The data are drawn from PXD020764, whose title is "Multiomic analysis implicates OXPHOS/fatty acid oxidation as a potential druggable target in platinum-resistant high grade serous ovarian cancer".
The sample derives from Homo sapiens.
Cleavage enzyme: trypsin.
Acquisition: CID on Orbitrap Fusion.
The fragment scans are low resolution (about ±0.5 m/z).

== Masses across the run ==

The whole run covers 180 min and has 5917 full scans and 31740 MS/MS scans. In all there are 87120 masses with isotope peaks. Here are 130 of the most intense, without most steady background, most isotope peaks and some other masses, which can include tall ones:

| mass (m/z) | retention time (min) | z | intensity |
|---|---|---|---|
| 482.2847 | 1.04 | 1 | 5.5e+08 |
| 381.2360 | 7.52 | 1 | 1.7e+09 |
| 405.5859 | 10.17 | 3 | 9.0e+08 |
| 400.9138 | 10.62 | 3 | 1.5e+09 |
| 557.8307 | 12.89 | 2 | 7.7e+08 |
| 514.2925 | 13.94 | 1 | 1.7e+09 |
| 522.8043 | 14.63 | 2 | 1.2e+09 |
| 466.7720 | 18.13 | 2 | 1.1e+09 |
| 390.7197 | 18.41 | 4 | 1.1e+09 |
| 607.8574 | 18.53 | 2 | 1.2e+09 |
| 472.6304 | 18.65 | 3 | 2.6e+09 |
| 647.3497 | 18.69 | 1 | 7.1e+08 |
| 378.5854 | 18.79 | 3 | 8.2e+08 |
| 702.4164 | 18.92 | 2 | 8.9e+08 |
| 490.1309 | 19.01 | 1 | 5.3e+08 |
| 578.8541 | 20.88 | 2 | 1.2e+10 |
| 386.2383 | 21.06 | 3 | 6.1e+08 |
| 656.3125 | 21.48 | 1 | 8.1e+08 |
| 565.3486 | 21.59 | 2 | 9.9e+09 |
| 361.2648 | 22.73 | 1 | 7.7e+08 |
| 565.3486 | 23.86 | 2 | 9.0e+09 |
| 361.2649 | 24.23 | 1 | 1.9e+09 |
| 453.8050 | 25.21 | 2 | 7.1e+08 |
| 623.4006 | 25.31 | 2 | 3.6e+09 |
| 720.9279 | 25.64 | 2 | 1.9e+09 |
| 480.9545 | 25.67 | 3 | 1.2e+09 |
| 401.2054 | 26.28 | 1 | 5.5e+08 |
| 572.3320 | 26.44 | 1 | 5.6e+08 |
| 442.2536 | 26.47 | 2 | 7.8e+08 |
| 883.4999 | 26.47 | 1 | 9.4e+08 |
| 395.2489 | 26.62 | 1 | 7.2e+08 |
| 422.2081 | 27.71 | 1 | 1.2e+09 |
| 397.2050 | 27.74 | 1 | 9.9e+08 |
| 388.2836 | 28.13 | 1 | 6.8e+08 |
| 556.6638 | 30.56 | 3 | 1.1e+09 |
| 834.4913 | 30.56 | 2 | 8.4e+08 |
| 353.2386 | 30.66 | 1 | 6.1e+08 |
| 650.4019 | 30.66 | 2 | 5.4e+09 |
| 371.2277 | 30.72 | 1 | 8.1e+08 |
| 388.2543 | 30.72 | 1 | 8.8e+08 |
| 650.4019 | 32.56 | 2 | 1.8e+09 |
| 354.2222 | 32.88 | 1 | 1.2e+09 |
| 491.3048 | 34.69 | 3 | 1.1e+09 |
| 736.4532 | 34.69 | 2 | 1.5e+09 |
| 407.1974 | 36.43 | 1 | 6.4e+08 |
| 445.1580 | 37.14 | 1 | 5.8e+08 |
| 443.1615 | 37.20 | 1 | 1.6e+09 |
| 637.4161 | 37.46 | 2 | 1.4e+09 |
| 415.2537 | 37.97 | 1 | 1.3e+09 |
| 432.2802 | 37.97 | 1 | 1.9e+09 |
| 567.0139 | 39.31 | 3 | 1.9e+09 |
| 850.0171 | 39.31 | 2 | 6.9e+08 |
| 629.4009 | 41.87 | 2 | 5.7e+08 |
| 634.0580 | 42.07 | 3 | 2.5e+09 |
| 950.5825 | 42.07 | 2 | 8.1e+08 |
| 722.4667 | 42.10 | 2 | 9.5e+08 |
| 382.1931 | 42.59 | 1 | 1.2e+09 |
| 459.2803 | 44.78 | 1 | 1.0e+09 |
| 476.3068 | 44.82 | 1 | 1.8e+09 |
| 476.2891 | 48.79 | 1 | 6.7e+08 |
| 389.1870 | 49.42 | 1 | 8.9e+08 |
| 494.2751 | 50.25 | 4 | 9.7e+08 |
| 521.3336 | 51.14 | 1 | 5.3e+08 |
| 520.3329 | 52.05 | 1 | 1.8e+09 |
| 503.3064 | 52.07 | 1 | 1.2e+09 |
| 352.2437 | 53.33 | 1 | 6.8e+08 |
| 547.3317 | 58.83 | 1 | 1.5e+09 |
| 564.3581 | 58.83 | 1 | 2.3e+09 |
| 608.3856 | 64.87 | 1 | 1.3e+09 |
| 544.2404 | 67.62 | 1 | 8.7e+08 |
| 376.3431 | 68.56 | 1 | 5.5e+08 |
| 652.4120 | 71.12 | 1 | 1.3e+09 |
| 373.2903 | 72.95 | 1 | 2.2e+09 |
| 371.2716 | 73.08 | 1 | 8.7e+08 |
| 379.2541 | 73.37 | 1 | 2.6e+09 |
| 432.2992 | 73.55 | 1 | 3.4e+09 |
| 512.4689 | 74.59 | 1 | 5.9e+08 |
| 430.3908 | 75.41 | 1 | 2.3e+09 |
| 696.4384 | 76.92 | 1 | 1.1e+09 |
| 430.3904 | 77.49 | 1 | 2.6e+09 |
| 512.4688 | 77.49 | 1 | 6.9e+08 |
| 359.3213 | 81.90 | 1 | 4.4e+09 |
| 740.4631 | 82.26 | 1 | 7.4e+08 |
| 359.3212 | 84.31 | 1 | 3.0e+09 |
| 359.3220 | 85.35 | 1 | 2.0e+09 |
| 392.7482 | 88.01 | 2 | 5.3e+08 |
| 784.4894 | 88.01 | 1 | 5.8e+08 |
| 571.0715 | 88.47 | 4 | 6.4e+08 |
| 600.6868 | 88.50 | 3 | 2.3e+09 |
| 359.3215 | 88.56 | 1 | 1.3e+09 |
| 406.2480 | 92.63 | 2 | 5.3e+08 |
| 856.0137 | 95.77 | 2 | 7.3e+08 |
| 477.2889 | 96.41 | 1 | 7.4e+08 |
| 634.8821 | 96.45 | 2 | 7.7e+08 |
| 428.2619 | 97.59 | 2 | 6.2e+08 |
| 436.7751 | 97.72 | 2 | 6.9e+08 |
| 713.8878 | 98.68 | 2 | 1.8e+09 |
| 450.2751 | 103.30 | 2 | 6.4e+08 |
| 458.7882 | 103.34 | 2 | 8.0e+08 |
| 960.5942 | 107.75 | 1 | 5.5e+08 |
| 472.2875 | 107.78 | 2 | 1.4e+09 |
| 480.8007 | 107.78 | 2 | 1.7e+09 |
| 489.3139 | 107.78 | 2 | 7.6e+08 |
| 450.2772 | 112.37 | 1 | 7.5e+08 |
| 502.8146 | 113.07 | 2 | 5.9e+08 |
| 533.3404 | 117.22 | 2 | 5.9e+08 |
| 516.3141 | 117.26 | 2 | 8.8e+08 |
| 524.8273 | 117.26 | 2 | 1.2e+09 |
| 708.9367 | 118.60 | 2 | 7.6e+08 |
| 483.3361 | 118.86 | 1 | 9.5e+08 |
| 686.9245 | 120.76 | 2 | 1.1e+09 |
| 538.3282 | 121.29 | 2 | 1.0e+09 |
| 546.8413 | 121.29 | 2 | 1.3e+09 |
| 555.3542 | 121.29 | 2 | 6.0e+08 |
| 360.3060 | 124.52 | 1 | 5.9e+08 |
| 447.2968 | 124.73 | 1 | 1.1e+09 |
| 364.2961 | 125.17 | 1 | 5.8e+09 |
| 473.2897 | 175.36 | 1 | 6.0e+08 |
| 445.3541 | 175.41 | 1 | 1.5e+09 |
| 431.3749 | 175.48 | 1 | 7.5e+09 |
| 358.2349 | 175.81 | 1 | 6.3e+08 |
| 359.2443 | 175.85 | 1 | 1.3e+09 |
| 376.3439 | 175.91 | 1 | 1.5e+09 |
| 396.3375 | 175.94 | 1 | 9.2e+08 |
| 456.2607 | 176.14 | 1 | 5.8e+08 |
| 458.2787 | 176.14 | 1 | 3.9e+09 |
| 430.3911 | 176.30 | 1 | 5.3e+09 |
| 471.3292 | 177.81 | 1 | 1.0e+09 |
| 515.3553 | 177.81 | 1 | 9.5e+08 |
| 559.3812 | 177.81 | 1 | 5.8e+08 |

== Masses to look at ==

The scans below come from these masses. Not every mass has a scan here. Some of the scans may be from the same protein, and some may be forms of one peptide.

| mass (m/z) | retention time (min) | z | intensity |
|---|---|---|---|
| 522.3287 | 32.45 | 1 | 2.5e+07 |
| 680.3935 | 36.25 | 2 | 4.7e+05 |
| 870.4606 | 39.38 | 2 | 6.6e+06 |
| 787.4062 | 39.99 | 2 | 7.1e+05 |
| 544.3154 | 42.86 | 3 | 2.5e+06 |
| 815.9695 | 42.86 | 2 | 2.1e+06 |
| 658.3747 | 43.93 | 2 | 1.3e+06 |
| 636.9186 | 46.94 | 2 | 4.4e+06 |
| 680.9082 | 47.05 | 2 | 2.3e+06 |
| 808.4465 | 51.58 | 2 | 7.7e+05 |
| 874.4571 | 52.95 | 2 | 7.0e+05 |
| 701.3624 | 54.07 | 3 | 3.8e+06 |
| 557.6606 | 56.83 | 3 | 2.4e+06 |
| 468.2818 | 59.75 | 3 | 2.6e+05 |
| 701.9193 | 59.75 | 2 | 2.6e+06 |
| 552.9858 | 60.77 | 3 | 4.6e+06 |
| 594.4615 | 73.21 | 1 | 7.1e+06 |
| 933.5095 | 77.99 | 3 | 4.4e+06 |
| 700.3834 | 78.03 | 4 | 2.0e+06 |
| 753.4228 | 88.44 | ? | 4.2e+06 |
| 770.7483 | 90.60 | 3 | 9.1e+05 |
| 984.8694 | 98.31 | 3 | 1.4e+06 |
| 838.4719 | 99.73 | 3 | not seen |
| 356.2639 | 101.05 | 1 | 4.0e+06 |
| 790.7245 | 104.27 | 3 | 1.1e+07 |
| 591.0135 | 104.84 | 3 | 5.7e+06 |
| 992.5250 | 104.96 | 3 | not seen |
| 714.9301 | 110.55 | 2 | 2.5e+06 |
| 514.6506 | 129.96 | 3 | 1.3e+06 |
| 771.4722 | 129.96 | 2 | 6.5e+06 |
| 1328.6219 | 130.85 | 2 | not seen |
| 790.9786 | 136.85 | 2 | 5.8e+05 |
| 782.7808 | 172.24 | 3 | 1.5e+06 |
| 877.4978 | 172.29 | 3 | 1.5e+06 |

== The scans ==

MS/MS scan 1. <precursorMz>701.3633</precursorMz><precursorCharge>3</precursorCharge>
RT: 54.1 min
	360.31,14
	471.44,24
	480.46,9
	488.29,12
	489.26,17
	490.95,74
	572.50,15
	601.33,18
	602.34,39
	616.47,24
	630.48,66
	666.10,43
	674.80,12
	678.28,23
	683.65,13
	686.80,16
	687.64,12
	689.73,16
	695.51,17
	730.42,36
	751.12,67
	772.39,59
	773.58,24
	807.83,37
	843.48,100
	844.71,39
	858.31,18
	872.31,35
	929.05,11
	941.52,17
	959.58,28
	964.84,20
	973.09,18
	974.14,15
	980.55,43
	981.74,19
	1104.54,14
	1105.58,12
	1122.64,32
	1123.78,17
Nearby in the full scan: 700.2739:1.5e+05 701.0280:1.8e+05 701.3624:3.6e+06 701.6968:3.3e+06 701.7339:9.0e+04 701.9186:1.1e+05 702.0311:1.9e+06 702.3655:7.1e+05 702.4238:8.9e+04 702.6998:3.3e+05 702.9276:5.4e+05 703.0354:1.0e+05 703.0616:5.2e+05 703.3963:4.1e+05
Peptide call: (tmt)-EELEQTYHAK(ac)LENAR - 0.99
Source protein: Lamin-B1 (LMNB1, P20700)
Fragment assignments:
843.48	y7
490.95	y8^2+
751.12	b10^2+
630.48	b8^2+
772.39	y6
666.10	b9^2+
980.55	y8
602.34	y5
807.83	y13^2+ or b11^2+
730.42	b4
872.31	b12^2+ or y14^2+
1122.64	b7
959.58	b6
773.58	y6 isotope
964.84	b14^2+
981.74	y8 isotope
858.31	b5
601.33	b3
695.51	parent-H2O^3+
489.26	y4
1123.78	b7 isotope
941.52	b6-H2O
686.80	y11^2+
572.50	y9^2+
1104.54	b7-H2O
360.31	y3
488.29	b2
1105.58	b7-H2O isotope
929.05	b13^2+
480.46	b6^2+

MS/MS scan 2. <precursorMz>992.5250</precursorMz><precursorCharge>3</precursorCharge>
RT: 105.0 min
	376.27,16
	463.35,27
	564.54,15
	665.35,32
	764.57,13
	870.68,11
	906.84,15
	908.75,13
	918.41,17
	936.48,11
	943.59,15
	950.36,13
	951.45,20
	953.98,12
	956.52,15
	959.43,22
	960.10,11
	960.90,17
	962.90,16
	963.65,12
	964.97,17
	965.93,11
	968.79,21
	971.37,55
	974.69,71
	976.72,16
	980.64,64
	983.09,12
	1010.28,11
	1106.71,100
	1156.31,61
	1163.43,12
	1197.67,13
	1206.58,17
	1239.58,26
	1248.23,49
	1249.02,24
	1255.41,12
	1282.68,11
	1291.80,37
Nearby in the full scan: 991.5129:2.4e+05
Peptide call: (tmt)-VAPSK(ac)WEAVDESELEAQAVTTSK(tmt) - 0.99
Source protein: U2 snRNP-associated SURP motif-containing protein (U2SURP, O15042)
Fragment assignments:
1106.71	b18^2+
1156.31	b19^2+
971.37	b15^2+
1248.23	b21-H2O^2+
1291.80	b22-H2O^2+
665.35	y4
463.35	y2
1239.58	b9
1206.58	b20^2+
918.41	y15^2+
376.27	y1
906.84	b14^2+
564.54	y3
764.57	y5
1197.67	b20-H2O^2+
1163.43	y9
953.98	y16^2+

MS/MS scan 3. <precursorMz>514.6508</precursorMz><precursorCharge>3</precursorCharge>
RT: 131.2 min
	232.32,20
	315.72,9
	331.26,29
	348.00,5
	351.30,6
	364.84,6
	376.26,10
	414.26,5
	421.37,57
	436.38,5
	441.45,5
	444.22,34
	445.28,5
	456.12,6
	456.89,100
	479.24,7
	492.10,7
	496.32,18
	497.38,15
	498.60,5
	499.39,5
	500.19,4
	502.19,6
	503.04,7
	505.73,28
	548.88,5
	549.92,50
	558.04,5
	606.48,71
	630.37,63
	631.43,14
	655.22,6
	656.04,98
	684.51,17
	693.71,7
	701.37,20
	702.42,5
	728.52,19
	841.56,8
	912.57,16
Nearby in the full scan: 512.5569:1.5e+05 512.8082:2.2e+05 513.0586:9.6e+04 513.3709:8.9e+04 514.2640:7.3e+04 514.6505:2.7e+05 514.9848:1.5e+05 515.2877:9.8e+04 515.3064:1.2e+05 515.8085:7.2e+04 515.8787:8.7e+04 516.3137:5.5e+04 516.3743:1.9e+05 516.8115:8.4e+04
Peptide call: (tmt)-IASGLGLAWIVGR - 0.99
Source protein: Glutathione S-transferase 3, mitochondrial (MGST3, O14880)
Fragment assignments:
456.89	b8^2+
656.04	b11^2+
606.48	b10^2+
630.37	y5
421.37	b7^2+
549.92	b9^2+
444.22	y4
331.26	y3
232.32	y2
701.37	y6
728.52	b6
684.51	b12^2+
912.57	b8
631.43	y5 isotope
315.72	y5^2+
841.56	b7
351.30	y6^2+
364.84	b6^2+
414.26	b2
436.38	y8^2+
445.28	y4 isotope
702.42	y6 isotope

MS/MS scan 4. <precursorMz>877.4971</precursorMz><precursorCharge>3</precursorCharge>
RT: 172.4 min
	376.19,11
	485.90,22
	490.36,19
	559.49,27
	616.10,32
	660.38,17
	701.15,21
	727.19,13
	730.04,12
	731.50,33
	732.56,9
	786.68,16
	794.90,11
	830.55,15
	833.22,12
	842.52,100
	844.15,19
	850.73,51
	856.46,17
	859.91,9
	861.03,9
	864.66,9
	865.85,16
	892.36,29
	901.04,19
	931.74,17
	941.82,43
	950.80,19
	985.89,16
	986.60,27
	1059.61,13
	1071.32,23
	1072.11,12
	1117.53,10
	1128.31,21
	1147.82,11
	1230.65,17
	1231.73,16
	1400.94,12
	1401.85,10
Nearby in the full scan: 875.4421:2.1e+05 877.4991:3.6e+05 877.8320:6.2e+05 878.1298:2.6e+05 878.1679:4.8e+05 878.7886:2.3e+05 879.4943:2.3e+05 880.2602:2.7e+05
Peptide call: (tmt)-VLDFEHFLPMLQTVAK(ac)NK(tmt) - 0.99
Source protein: Myosin light polypeptide 6 (MYL6, P60660)
Fragment assignments:
850.73	b12^2+
941.82	b14-H2O^2+
731.50	y4
616.10	b8^2+
559.49	b7^2+
1071.32	b16^2+
485.90	b6^2+
1128.31	b17^2+
701.15	y10^2+
490.36	y2
950.80	b14^2+
901.04	b13^2+
660.38	y3
931.74	y6
1230.65	b8
1231.73	b8 isotope
786.68	b11^2+
830.55	y5
1059.61	y7
1400.94	y10
730.04	b10^2+
376.19	y1
1117.53	b7
1401.85	y10 isotope
732.56	y4 isotope

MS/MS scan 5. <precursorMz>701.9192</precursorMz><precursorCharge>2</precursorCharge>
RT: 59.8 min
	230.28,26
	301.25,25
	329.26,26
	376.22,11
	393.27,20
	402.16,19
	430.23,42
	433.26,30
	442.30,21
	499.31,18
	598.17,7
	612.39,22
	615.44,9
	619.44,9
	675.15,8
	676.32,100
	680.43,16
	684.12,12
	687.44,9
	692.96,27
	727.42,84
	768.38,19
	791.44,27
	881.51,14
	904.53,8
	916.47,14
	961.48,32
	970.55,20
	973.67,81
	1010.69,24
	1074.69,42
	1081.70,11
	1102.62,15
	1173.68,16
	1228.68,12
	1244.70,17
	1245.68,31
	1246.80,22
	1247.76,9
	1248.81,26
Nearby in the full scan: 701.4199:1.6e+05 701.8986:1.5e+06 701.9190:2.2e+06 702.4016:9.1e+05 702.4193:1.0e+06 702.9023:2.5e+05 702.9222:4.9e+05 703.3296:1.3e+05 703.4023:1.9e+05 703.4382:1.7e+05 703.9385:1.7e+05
Peptide call: (tmt)-VLGIDGGEGK(tmt) - 0.99
Source protein: Alcohol dehydrogenase 1 (ADH1, P00330, Saccharomyces cerevisiae), a common contaminant
Fragment assignments:
676.32	y5
727.42	b5
1074.69	y9
961.48	y8
433.26	y2
692.96	parent-H2O^2+
791.44	y6
329.26	b1
301.25	a1
612.39	b4
442.30	b2
970.55	b8
499.31	b3
376.22	y1
619.44	y4
904.53	y7

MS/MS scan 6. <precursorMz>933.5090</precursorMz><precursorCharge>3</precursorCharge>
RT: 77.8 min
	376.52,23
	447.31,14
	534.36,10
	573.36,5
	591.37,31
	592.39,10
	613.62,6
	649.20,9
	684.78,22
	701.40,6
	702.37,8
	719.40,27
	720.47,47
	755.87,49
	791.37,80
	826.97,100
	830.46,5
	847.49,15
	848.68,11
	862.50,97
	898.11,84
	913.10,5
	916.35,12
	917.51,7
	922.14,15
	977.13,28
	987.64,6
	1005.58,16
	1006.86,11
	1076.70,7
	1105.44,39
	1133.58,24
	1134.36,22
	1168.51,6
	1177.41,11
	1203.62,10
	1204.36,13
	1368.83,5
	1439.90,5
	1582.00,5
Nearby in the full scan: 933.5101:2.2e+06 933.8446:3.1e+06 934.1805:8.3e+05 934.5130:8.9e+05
Peptide call: (tmt)-DK(ac)LAQQQAAAAAAAAAAASQQGSAK(tmt) - 0.99
Source protein: F-box-like/WD repeat-containing protein TBL1XR1 (TBL1XR1, Q9BZK7)
Fragment assignments:
791.37	b14^2+
755.87	b13^2+
591.37	y4
719.40	y5
1133.58	b22^2+ or y23-H2O^2+
684.78	b11^2+
1005.58	y8
847.49	y6
447.31	y2
534.36	y3
592.39	y4 isotope
649.20	b10^2+
702.37	y5-NH3
1076.70	y9
613.62	b9^2+
987.64	y8-H2O
701.40	y5-H2O
830.46	y6-NH3
573.36	y4-H2O

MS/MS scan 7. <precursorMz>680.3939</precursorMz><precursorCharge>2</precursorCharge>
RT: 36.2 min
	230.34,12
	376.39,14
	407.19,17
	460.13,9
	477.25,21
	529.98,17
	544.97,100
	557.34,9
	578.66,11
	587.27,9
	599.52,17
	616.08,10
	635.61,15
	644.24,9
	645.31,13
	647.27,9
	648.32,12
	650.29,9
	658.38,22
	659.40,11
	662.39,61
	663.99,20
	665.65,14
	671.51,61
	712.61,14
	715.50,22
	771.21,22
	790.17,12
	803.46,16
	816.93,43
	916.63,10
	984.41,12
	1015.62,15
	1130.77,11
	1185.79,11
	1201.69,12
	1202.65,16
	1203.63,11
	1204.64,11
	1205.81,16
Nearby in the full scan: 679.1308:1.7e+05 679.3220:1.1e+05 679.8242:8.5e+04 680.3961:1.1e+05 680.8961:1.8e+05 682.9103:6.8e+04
Peptide call: (tmt)-SGVNSELVK(ac)R - 0.90
Source protein: Protein DEK (DEK, P35659)
Fragment assignments:
671.51	parent-H2O^2+
803.46	b6
1015.62	b8
1185.79	b9
916.63	b7
557.34	y4
587.27	b4

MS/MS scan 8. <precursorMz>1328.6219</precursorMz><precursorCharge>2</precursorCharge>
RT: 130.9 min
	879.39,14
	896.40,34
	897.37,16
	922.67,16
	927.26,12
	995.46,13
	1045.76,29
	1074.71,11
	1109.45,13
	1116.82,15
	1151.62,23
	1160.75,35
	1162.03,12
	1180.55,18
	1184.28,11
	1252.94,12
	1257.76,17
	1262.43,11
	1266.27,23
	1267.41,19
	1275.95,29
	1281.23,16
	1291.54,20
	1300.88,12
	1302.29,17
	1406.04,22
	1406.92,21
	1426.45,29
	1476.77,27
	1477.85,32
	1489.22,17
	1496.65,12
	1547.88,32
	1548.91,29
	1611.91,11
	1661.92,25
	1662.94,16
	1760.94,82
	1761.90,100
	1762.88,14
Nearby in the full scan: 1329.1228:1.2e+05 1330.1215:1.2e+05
Peptide call: (tmt)-VYINYYDMNAANVGWNNSTFA - 0.90
Source protein: Macrophage migration inhibitory factor (MIF, P14174)
Fragment assignments:
1761.90	b13 isotope
1760.94	b13
1160.75	b7
896.40	y8
1547.88	b11
1045.76	b6
1548.91	b11 isotope
1476.77	b10
1661.92	b12
1291.54	b8
1180.55	y11
897.37	y8 isotope
1662.94	b12 isotope
879.39	y8-NH3
995.46	y9
1109.45	y10
1496.65	y14
1611.91	y15

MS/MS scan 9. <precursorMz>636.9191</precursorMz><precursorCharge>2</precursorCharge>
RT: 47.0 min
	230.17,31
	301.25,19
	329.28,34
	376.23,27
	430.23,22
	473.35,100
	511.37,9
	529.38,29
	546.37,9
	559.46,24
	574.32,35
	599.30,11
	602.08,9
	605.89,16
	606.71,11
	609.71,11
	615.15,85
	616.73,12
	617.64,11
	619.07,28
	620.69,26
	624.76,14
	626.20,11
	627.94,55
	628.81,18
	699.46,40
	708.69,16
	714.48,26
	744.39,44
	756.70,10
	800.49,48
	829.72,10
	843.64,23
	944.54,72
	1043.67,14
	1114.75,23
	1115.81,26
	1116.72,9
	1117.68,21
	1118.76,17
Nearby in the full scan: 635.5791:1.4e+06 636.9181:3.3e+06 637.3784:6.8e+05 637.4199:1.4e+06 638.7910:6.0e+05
Peptide call: (tmt)-VTVK(ac)TPK(tmt) - 0.99
Source protein: Ubiquilin-4 (UBQLN4, Q9NRR5) (or a close relative)
Fragment assignments:
473.35	y2
944.54	y6
627.94	parent-H2O^2+
800.49	b5
744.39	y4
699.46	b4
574.32	y3
329.28	b1
529.38	b3
376.23	y1
843.64	y5
430.23	b2
301.25	a1
511.37	b3-H2O

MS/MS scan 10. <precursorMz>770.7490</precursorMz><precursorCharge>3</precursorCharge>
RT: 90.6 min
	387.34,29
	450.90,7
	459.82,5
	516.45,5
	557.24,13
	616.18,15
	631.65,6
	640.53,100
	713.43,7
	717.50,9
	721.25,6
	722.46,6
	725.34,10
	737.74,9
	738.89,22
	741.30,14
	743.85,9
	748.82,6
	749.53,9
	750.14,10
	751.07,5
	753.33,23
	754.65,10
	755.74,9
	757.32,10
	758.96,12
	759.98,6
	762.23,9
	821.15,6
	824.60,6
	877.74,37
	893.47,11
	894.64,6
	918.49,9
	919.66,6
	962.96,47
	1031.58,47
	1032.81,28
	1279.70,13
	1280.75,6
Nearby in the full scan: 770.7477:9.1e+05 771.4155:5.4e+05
Peptide call: (tmt)-QGAPTSFLPPEASQLK(ac)PDR - 0.60
Source protein: Heterogeneous nuclear ribonucleoprotein U-like protein 1 (HNRNPUL1, Q9BUJ2), if the peptide is right
Fragment assignments:
640.53	y11^2+
1031.58	b8
962.96	b16^2+
877.74	b15^2+
387.34	y3 or a2
753.33	b6-H2O
557.24	y4
1279.70	y11
757.32	b13^2+
918.49	b7
713.43	b12^2+
1280.75	y11 isotope
821.15	b14^2+
919.66	b7 isotope
516.45	b8^2+
459.82	b7^2+

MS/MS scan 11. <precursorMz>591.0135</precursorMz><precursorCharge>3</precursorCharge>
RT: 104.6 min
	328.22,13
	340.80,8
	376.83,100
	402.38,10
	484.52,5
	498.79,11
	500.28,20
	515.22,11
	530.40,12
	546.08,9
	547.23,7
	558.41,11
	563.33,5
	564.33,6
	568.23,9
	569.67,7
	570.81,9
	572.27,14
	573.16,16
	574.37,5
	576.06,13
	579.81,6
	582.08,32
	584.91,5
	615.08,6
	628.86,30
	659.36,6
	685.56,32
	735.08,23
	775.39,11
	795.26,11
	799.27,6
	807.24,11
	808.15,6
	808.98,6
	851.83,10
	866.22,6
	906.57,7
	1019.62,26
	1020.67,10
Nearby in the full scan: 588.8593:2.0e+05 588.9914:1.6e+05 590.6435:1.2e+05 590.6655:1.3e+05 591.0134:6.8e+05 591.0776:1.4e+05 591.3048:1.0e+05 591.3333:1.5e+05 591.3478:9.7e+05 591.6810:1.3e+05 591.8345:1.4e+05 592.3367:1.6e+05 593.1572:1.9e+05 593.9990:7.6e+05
Peptide call: (tmt)-RPPGDIMFLLVQR - 0.99
Source protein: Ubiquitin carboxyl-terminal hydrolase 39 (USP39, Q53GS9)
Fragment assignments:
376.83	b5^2+
685.56	b10^2+
628.86	b9^2+
1019.62	y8
735.08	b11^2+
572.27	b8^2+
515.22	y4
775.39	y6
498.79	b7^2+
1020.67	y8 isotope
402.38	y3
568.23	y9^2+
906.57	y7
799.27	b12^2+

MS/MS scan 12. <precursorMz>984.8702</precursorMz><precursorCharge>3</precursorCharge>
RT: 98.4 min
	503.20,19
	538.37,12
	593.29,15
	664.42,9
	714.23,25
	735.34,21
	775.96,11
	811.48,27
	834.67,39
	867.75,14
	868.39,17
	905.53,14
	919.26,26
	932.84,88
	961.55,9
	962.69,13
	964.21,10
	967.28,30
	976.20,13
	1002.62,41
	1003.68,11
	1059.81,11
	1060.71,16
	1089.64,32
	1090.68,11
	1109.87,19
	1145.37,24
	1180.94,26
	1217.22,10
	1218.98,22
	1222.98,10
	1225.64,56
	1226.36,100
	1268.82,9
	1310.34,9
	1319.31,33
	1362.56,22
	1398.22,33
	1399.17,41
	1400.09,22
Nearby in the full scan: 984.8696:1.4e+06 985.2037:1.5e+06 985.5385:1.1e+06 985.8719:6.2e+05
Peptide call: (tmt)-SWPGYVRPLPPAAIESPAVAAPAYSR - 0.99
Source protein: Heat shock protein beta-1 (HSPB1, P04792)
Fragment assignments:
932.84	b15^2+
1225.64	y24^2+
1002.62	y10
834.67	y17^2+ or y8
1089.64	y11
967.28	b16-H2O^2+
811.48	b13^2+
1180.94	b21^2+
1145.37	b20^2+
735.34	y7
503.20	b2
1109.87	b19^2+
868.39	b14^2+
593.29	y5
905.53	y9
976.20	b16^2+
538.37	b7^2+
775.96	b12^2+
1090.68	y11 isotope
1003.68	y10 isotope
1268.82	b9-NH3
664.42	y6

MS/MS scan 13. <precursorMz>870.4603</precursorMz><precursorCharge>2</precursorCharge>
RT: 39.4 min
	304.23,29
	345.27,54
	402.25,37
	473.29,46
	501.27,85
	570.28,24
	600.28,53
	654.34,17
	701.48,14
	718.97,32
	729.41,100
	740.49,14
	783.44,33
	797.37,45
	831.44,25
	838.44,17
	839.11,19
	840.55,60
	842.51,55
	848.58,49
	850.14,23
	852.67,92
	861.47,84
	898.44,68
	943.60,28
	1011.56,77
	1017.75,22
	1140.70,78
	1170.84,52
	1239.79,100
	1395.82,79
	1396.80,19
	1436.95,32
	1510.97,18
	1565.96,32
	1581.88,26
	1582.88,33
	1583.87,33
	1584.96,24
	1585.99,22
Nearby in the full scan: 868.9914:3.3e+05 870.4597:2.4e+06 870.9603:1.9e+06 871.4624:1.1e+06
Peptide call: (tmt)-DGVVEITGK(ac)HEER - 0.99
Source protein: Heat shock protein beta-1 (HSPB1, P04792)
Fragment assignments:
729.41	b5
1239.79	y10
501.27	b3
861.47	parent-H2O^2+
1395.82	y12
1140.70	y9
1011.56	y8
898.44	y7
842.51	b6
345.27	b1
600.28	b4
1170.84	b9
473.29	a3
797.37	y6
402.25	b2
783.44	b12^2+
1436.95	b11
1565.96	b12
718.97	b11^2+
304.23	y2
943.60	b7
570.28	y4
1396.80	y12 isotope
654.34	b10^2+
740.49	y5
701.48	a5

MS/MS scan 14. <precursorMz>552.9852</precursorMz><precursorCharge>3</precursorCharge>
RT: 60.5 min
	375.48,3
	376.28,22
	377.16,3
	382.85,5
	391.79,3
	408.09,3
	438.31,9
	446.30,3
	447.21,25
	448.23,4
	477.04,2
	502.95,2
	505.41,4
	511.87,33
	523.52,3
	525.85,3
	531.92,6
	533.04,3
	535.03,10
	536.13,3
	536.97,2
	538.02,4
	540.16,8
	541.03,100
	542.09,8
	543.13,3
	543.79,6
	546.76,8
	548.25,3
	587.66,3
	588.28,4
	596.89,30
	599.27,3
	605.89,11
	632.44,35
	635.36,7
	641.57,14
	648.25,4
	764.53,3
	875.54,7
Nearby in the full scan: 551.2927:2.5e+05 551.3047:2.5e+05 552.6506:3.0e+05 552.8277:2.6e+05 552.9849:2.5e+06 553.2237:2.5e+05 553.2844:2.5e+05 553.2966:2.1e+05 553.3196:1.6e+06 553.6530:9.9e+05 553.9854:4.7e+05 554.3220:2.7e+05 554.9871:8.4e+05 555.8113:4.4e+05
Peptide call: (tmt)-AFSIGK(ac)M(ox)STAK(tmt) - 0.99
Source protein: U2 snRNP-associated SURP motif-containing protein (U2SURP, O15042)
Fragment assignments:
632.44	b10-H2O^2+
511.87	b7^2+
447.21	y2
376.28	y1
641.57	b10^2+
535.03	b3
438.31	b6^2+
635.36	y4
875.54	b6
505.41	y7^2+
648.25	b4
391.79	y5^2+
377.16	y1 isotope
548.25	y3
536.13	b3 isotope

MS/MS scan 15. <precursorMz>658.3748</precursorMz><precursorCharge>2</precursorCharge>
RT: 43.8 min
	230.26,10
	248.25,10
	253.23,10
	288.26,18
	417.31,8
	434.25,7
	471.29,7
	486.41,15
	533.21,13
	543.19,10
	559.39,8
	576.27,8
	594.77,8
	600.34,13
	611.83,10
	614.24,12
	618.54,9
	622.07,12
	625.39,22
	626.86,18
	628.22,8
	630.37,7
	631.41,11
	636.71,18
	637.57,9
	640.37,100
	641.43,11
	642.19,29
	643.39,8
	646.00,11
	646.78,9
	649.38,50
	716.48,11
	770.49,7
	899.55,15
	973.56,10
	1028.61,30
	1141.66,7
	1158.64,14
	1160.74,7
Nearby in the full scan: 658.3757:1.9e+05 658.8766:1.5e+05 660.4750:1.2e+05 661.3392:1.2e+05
Peptide call: (tmt)-LQEK(ac)EELR - 0.99
Source protein: Lamin-B1 (LMNB1, P20700) (or a close relative)
Fragment assignments:
649.38	parent-H2O^2+
1028.61	b6
288.26	y2
899.55	b5
600.34	b3
716.48	y5
973.56	y7
417.31	y3
471.29	b2
1141.66	b7
770.49	b4

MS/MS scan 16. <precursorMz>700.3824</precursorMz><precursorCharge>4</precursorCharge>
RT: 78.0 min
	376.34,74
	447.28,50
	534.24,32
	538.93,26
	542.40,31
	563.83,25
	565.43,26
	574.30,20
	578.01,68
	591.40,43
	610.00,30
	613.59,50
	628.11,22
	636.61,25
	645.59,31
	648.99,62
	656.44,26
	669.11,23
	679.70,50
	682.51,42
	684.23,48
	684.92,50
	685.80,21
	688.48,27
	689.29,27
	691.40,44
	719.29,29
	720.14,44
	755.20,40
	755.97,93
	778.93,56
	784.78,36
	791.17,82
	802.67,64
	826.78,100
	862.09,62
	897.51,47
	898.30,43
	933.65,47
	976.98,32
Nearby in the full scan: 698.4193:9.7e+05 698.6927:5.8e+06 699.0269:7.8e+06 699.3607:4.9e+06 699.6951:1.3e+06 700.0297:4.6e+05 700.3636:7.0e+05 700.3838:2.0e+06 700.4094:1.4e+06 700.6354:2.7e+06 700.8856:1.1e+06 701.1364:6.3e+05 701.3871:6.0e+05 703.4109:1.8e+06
Same neutral mass as scan 6, at another charge and at about the same time. Recurring here: scan 6's b9^2+, b10^2+, b14^2+, y2, y3, y4 and y5.
Peptide call: (tmt)-DK(ac)LAQQQAAAAAAAAAAASQQGSAK(tmt) - 0.99
Source protein: F-box-like/WD repeat-containing protein TBL1XR1 (TBL1XR1, Q9BZK7)
Fragment assignments:
826.78	b15^2+
791.17	b14^2+
376.34	y1
578.01	b8^2+
648.99	b10^2+
862.09	b16^2+
613.59	b9^2+
447.28	y2
897.51	b17^2+
720.14	b12^2+
591.40	y4
534.24	y3
976.98	b19^2+
542.40	b7^2+
645.59	y12^2+
610.00	y11^2+
719.29	y5
538.93	y9^2+
636.61	y12-H2O^2+
574.30	y4-NH3 or y10^2+

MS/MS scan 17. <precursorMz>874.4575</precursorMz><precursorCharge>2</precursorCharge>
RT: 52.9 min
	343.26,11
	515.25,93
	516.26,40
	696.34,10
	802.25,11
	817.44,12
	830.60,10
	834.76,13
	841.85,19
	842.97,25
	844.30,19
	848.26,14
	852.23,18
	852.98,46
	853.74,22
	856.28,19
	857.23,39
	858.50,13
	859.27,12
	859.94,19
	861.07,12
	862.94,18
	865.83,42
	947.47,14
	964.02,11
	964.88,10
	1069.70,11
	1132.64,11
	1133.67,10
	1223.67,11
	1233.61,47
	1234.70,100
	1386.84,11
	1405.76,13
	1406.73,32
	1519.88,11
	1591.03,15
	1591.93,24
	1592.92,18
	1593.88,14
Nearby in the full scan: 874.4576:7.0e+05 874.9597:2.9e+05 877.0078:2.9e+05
Peptide call: (tmt)-IGDTSVSYK(ac)YTSR - 0.99
Source protein: Lamin-B1 (LMNB1, P20700)
Fragment assignments:
515.25	b3
1233.61	y10
865.83	parent-H2O^2+
516.26	b3 isotope
1405.76	y12
1132.64	y9
343.26	b1
802.25	b6
1133.67	y9 isotope
696.34	y5

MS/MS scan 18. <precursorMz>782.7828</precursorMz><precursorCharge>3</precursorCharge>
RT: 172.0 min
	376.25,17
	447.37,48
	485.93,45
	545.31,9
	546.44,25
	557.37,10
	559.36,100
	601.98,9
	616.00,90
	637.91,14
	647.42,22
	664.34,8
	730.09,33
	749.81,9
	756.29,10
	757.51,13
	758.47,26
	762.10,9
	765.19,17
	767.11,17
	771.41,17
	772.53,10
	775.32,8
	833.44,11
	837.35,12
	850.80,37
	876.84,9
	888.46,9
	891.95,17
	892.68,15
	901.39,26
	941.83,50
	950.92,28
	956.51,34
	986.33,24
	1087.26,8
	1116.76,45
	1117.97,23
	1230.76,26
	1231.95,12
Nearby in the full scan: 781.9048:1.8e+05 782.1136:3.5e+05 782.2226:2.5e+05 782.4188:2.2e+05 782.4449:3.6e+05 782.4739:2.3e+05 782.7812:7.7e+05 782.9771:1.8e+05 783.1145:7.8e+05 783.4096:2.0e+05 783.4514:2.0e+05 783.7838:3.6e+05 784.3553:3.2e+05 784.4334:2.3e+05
Relative to scan 4, the neutral mass is about 284.14 Da lighter. The peaks in common include scan 4's b6^2+, b8, b10^2+, b12^2+, b13^2+, b14^2+ and y1. Shifted by that mass, divided by the ion's charge: scan 4's b7 to 833.44 (b5 here), b17^2+ to 986.33 (b15^2+ here), y4 to 447.37 (y2 here), y5 to 546.44 (y3 here), y6 to 647.42 (y4 here).
Peptide call: (tmt)-VLDFEHFLPMLQTVAK(tmt) - 0.99
Source protein: Myosin light polypeptide 6 (MYL6, P60660)
Fragment assignments:
941.83	b14-H2O^2+
447.37	y2
1116.76	y8
485.93	b6^2+
850.80	b12^2+
730.09	b10^2+
950.92	b14^2+
758.47	y5-NH3
901.39	b13^2+
1230.76	b8
546.44	y3
986.33	b15^2+
647.42	y4
376.25	y1
757.51	y11^2+ or y5-H2O
1231.95	b8 isotope
833.44	b5
557.37	b3
664.34	b9^2+

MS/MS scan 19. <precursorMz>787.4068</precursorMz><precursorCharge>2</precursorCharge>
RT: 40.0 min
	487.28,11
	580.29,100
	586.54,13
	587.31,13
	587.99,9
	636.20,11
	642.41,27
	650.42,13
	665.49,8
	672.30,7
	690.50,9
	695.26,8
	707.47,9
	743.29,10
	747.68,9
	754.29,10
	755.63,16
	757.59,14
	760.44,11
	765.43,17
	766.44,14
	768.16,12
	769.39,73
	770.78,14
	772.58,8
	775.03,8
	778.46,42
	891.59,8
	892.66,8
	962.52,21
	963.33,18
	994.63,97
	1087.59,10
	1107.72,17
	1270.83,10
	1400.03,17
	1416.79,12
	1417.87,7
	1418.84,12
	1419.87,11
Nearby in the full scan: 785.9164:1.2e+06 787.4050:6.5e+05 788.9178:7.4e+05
Peptide call: (tmt)-SK(ac)YQTDLYER - 0.99
Source protein: Peptidyl-prolyl cis-trans isomerase-like 4 (PPIL4, Q8WUA2)
Fragment assignments:
580.29	y4
994.63	b6
1107.72	b7
650.42	b3
760.44	b4-H2O
487.28	b2
1087.59	y8
1270.83	b8
695.26	y5

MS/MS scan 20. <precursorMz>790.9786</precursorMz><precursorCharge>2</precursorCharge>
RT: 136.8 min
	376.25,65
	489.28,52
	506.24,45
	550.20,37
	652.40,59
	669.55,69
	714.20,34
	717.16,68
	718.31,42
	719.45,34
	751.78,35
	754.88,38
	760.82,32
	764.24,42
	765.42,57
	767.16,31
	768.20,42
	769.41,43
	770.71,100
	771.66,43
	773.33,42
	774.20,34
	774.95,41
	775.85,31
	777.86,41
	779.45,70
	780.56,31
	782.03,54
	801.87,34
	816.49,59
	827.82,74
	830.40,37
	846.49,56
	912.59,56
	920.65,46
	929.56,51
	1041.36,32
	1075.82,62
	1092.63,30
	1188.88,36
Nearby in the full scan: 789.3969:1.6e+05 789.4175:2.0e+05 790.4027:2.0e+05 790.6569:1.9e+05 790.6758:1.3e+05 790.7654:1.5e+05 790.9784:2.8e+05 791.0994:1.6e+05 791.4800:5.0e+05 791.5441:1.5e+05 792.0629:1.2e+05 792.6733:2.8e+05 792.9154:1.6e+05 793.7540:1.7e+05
Peptide call: (tmt)-YLYFLYLK(tmt) - 0.99
Source protein: Nucleolar protein 11 (NOL11, Q9H8H0)
Fragment assignments:
669.55	b3
376.25	y1
1075.82	y6
816.49	b4
652.40	y3
765.42	y4
912.59	y5
782.03	parent-H2O^2+
489.28	y2
929.56	b5
506.24	b2
1188.88	y7
1092.63	b6

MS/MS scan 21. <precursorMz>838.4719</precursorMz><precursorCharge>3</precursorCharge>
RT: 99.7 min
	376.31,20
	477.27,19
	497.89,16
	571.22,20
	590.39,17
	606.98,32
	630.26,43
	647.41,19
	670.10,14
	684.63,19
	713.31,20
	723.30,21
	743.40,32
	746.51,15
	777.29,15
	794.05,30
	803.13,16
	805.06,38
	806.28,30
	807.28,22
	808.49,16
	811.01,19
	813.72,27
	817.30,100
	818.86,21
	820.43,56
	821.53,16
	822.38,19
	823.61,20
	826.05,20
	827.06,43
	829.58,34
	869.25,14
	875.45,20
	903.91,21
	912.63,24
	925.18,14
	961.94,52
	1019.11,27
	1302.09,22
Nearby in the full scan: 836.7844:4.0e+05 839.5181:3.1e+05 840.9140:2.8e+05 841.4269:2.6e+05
Peptide call: (tmt)-VSLDVNHFAPDELTVK(ac)TK(tmt) - 0.99
Source protein: Heat shock protein beta-1 (HSPB1, P04792)
Fragment assignments:
743.40	b5
606.98	b9^2+
1019.11	b16^2+
376.31	y1
571.22	b8^2+
875.45	b14-H2O^2+
647.41	y3
477.27	y2
497.89	b7^2+
777.29	b12^2+
746.51	y4
925.18	b15-H2O^2+

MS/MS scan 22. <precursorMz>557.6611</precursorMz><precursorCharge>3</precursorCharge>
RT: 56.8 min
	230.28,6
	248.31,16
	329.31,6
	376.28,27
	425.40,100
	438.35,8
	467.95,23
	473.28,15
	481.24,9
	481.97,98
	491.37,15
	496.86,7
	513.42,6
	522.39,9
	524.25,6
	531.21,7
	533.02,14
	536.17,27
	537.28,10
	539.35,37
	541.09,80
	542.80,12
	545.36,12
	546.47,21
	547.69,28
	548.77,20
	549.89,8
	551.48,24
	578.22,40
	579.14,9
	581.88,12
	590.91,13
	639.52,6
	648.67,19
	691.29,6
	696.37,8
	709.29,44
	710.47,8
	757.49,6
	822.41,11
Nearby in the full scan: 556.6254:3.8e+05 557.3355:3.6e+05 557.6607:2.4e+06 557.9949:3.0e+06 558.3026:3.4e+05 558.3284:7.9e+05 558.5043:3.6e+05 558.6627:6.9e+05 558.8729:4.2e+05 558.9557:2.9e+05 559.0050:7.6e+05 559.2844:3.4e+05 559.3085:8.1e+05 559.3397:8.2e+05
Peptide call: (tmt)-AHLQK(ac)LMSDK(tmt) - 0.99
Source protein: Glycine--tRNA ligase (GARS1, P41250)
Fragment assignments:
425.40	b5^2+
481.97	b6^2+
709.29	y4
578.22	y3
547.69	b7^2+
376.28	y1
551.48	b3
648.67	b9^2+
491.37	y2
590.91	b8^2+
581.88	b8-H2O^2+
822.41	y5
579.14	y3 isotope
438.35	b2
710.47	y4 isotope
496.86	y6^2+
639.52	b9-H2O^2+
691.29	y4-H2O

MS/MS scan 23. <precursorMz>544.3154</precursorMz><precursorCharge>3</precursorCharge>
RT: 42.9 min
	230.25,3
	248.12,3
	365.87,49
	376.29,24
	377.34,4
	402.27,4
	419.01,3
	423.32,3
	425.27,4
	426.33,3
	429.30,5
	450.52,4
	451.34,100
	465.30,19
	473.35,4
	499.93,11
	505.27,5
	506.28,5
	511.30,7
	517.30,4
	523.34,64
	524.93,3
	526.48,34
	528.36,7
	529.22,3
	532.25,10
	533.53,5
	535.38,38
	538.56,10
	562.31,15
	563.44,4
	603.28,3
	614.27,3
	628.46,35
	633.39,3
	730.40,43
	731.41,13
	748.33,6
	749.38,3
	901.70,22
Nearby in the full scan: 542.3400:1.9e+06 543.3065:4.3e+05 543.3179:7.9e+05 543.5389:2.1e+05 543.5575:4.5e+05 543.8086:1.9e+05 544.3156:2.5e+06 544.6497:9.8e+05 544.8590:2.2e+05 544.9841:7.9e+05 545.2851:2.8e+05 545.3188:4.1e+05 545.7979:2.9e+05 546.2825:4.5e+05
Peptide call: (tmt)-QASSQK(ac)PAWK(tmt) - 0.99
Source protein: Integrin-linked kinase-associated serine/threonine phosphatase 2C (ILKAP, Q9H0C8)
Fragment assignments:
365.87	y4^2+ or b5^2+
730.40	y4
535.38	b8^2+
628.46	b9^2+
526.48	b8-H2O^2+
376.29	y1
901.70	b6
562.31	y2
499.93	b7^2+
538.56	parent-H2O^3+
429.30	b2
377.34	y1 isotope
563.44	y2 isotope
603.28	b4
633.39	y3

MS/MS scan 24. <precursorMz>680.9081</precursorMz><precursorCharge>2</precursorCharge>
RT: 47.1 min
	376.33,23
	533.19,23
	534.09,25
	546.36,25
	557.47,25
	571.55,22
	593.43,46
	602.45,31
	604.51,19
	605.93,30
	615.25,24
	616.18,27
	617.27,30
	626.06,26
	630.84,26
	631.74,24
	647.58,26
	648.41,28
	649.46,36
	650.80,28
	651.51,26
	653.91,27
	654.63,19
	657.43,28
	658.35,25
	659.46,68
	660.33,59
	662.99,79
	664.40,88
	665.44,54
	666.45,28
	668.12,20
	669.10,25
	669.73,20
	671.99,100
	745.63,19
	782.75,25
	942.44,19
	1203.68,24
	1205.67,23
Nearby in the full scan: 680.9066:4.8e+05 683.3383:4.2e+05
Peptide call: not identified

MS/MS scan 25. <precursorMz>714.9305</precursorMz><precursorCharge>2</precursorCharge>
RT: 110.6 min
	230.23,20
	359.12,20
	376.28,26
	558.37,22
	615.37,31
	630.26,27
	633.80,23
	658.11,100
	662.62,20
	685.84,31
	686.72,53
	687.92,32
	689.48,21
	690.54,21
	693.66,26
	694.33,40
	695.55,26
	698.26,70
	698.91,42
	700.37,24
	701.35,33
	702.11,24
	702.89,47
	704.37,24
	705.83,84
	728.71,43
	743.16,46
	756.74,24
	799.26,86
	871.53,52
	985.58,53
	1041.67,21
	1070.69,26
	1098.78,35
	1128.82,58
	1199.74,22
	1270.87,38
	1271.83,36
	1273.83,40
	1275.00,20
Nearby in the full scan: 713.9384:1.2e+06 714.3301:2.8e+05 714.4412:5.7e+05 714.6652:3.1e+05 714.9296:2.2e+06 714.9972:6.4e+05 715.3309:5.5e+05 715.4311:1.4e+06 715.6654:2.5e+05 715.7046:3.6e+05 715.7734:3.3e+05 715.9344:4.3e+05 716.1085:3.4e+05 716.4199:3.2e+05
Against scan 3, this peptide measures about 113.08 Da lighter. Shared peaks include that scan's y5 and y6. Shifted by that mass: scan 3's b6 to 615.37 (b5 here), b7 to 728.71 (b6 here), b8 to 799.26 (b7 here).
Peptide call: (tmt)-ASGLGLAWIVGR - 0.99
Source protein: Glutathione S-transferase 3, mitochondrial (MGST3, O14880)
Fragment assignments:
799.26	b7
705.83	parent-H2O^2+
1128.82	y11
985.58	b8
871.53	y8
728.71	b6
1098.78	b9
701.35	y6
615.37	b5
630.26	y5
1070.69	a9
700.37	a6
558.37	b4
1041.67	y10

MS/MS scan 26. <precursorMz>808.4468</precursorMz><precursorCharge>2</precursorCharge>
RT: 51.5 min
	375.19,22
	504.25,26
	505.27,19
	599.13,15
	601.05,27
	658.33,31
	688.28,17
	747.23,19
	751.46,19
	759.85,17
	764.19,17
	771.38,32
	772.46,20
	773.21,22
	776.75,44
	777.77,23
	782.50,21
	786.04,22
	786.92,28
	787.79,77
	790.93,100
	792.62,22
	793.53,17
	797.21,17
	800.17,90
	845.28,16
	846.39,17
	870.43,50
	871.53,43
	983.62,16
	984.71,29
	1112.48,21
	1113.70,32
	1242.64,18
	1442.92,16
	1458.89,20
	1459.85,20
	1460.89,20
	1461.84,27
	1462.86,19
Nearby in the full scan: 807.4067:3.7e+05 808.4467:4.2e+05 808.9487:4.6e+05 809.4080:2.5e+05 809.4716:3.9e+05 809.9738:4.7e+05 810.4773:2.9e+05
Peptide call: (tmt)-GSNK(ac)LVIEEAER - 0.99
Source protein: T-complex protein 1 subunit delta (CCT4, P50991)
Fragment assignments:
870.43	b6
771.38	b5
658.33	b4
504.25	y4
375.19	y3
1112.48	b8
772.46	b5 isotope
1242.64	y10
983.62	b7
845.28	y7

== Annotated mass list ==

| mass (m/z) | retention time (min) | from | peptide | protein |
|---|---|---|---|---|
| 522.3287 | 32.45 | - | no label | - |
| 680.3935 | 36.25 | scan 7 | (tmt)-SGVNSELVK(ac)R | DEK |
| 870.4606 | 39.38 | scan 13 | (tmt)-DGVVEITGK(ac)HEER | HSPB1 |
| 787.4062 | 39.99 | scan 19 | (tmt)-SK(ac)YQTDLYER | PPIL4 |
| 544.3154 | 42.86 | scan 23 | (tmt)-QASSQK(ac)PAWK(tmt) | ILKAP |
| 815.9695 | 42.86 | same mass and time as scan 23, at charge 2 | (tmt)-QASSQK(ac)PAWK(tmt) | ILKAP |
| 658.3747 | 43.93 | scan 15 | (tmt)-LQEK(ac)EELR | LMNB1 (or a close relative) |
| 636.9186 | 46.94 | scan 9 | (tmt)-VTVK(ac)TPK(tmt) | UBQLN4 (or a close relative) |
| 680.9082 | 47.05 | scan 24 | no label | - |
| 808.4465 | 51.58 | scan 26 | (tmt)-GSNK(ac)LVIEEAER | CCT4 |
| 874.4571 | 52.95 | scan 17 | (tmt)-IGDTSVSYK(ac)YTSR | LMNB1 |
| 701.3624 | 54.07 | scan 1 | (tmt)-EELEQTYHAK(ac)LENAR | LMNB1 |
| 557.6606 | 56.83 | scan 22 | (tmt)-AHLQK(ac)LMSDK(tmt) | GARS1 |
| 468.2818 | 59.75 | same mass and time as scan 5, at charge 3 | (tmt)-VLGIDGGEGK(tmt) | ADH1 of Saccharomyces cerevisiae, a contaminant |
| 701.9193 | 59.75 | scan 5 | (tmt)-VLGIDGGEGK(tmt) | ADH1 of Saccharomyces cerevisiae, a contaminant |
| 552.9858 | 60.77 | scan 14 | (tmt)-AFSIGK(ac)M(ox)STAK(tmt) | U2SURP |
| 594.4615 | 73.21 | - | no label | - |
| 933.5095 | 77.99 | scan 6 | (tmt)-DK(ac)LAQQQAAAAAAAAAAASQQGSAK(tmt) | TBL1XR1 |
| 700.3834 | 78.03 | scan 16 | (tmt)-DK(ac)LAQQQAAAAAAAAAAASQQGSAK(tmt) | TBL1XR1 |
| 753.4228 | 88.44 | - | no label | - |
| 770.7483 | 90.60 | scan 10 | (tmt)-QGAPTSFLPPEASQLK(ac)PDR (uncertain) | HNRNPUL1, if the peptide is right |
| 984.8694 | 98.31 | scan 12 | (tmt)-SWPGYVRPLPPAAIESPAVAAPAYSR | HSPB1 |
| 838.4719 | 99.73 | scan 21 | (tmt)-VSLDVNHFAPDELTVK(ac)TK(tmt) | HSPB1 |
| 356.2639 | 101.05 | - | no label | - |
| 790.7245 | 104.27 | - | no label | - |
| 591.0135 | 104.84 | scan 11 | (tmt)-RPPGDIMFLLVQR | USP39 |
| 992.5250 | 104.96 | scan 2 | (tmt)-VAPSK(ac)WEAVDESELEAQAVTTSK(tmt) | U2SURP |
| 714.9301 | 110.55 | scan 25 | (tmt)-ASGLGLAWIVGR | MGST3 |
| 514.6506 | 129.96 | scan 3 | (tmt)-IASGLGLAWIVGR | MGST3 |
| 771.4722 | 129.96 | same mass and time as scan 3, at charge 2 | (tmt)-IASGLGLAWIVGR | MGST3 |
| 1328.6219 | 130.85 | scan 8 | (tmt)-VYINYYDMNAANVGWNNSTFA | MIF |
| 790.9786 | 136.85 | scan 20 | (tmt)-YLYFLYLK(tmt) | NOL11 |
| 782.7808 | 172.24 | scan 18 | (tmt)-VLDFEHFLPMLQTVAK(tmt) | MYL6 |
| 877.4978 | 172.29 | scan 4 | (tmt)-VLDFEHFLPMLQTVAK(ac)NK(tmt) | MYL6 |

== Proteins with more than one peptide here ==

- Scans 1, 15 and 17: 3 peptides of Lamin-B1 (LMNB1, P20700). These scans cover residues 30-37, 262-276 and 475-487 of its 586 residues. 1 of the peptides could also come from a close relative.
- Scans 2 and 14: 2 peptides of U2 snRNP-associated SURP motif-containing protein (U2SURP, O15042). These scans cover residues 83-93 and 756-778 of its 1029 residues.
- Scans 3 and 25: 2 peptides of Glutathione S-transferase 3, mitochondrial (MGST3, O14880). These scans cover residues 85-97 of its 152 residues.
- Scans 4 and 18: 2 peptides of Myosin light polypeptide 6 (MYL6, P60660). These scans cover residues 64-81 of its 151 residues.
- Scans 12, 13 and 21: 3 peptides of Heat shock protein beta-1 (HSPB1, P04792). These scans cover residues 50-75 and 97-127 of its 205 residues.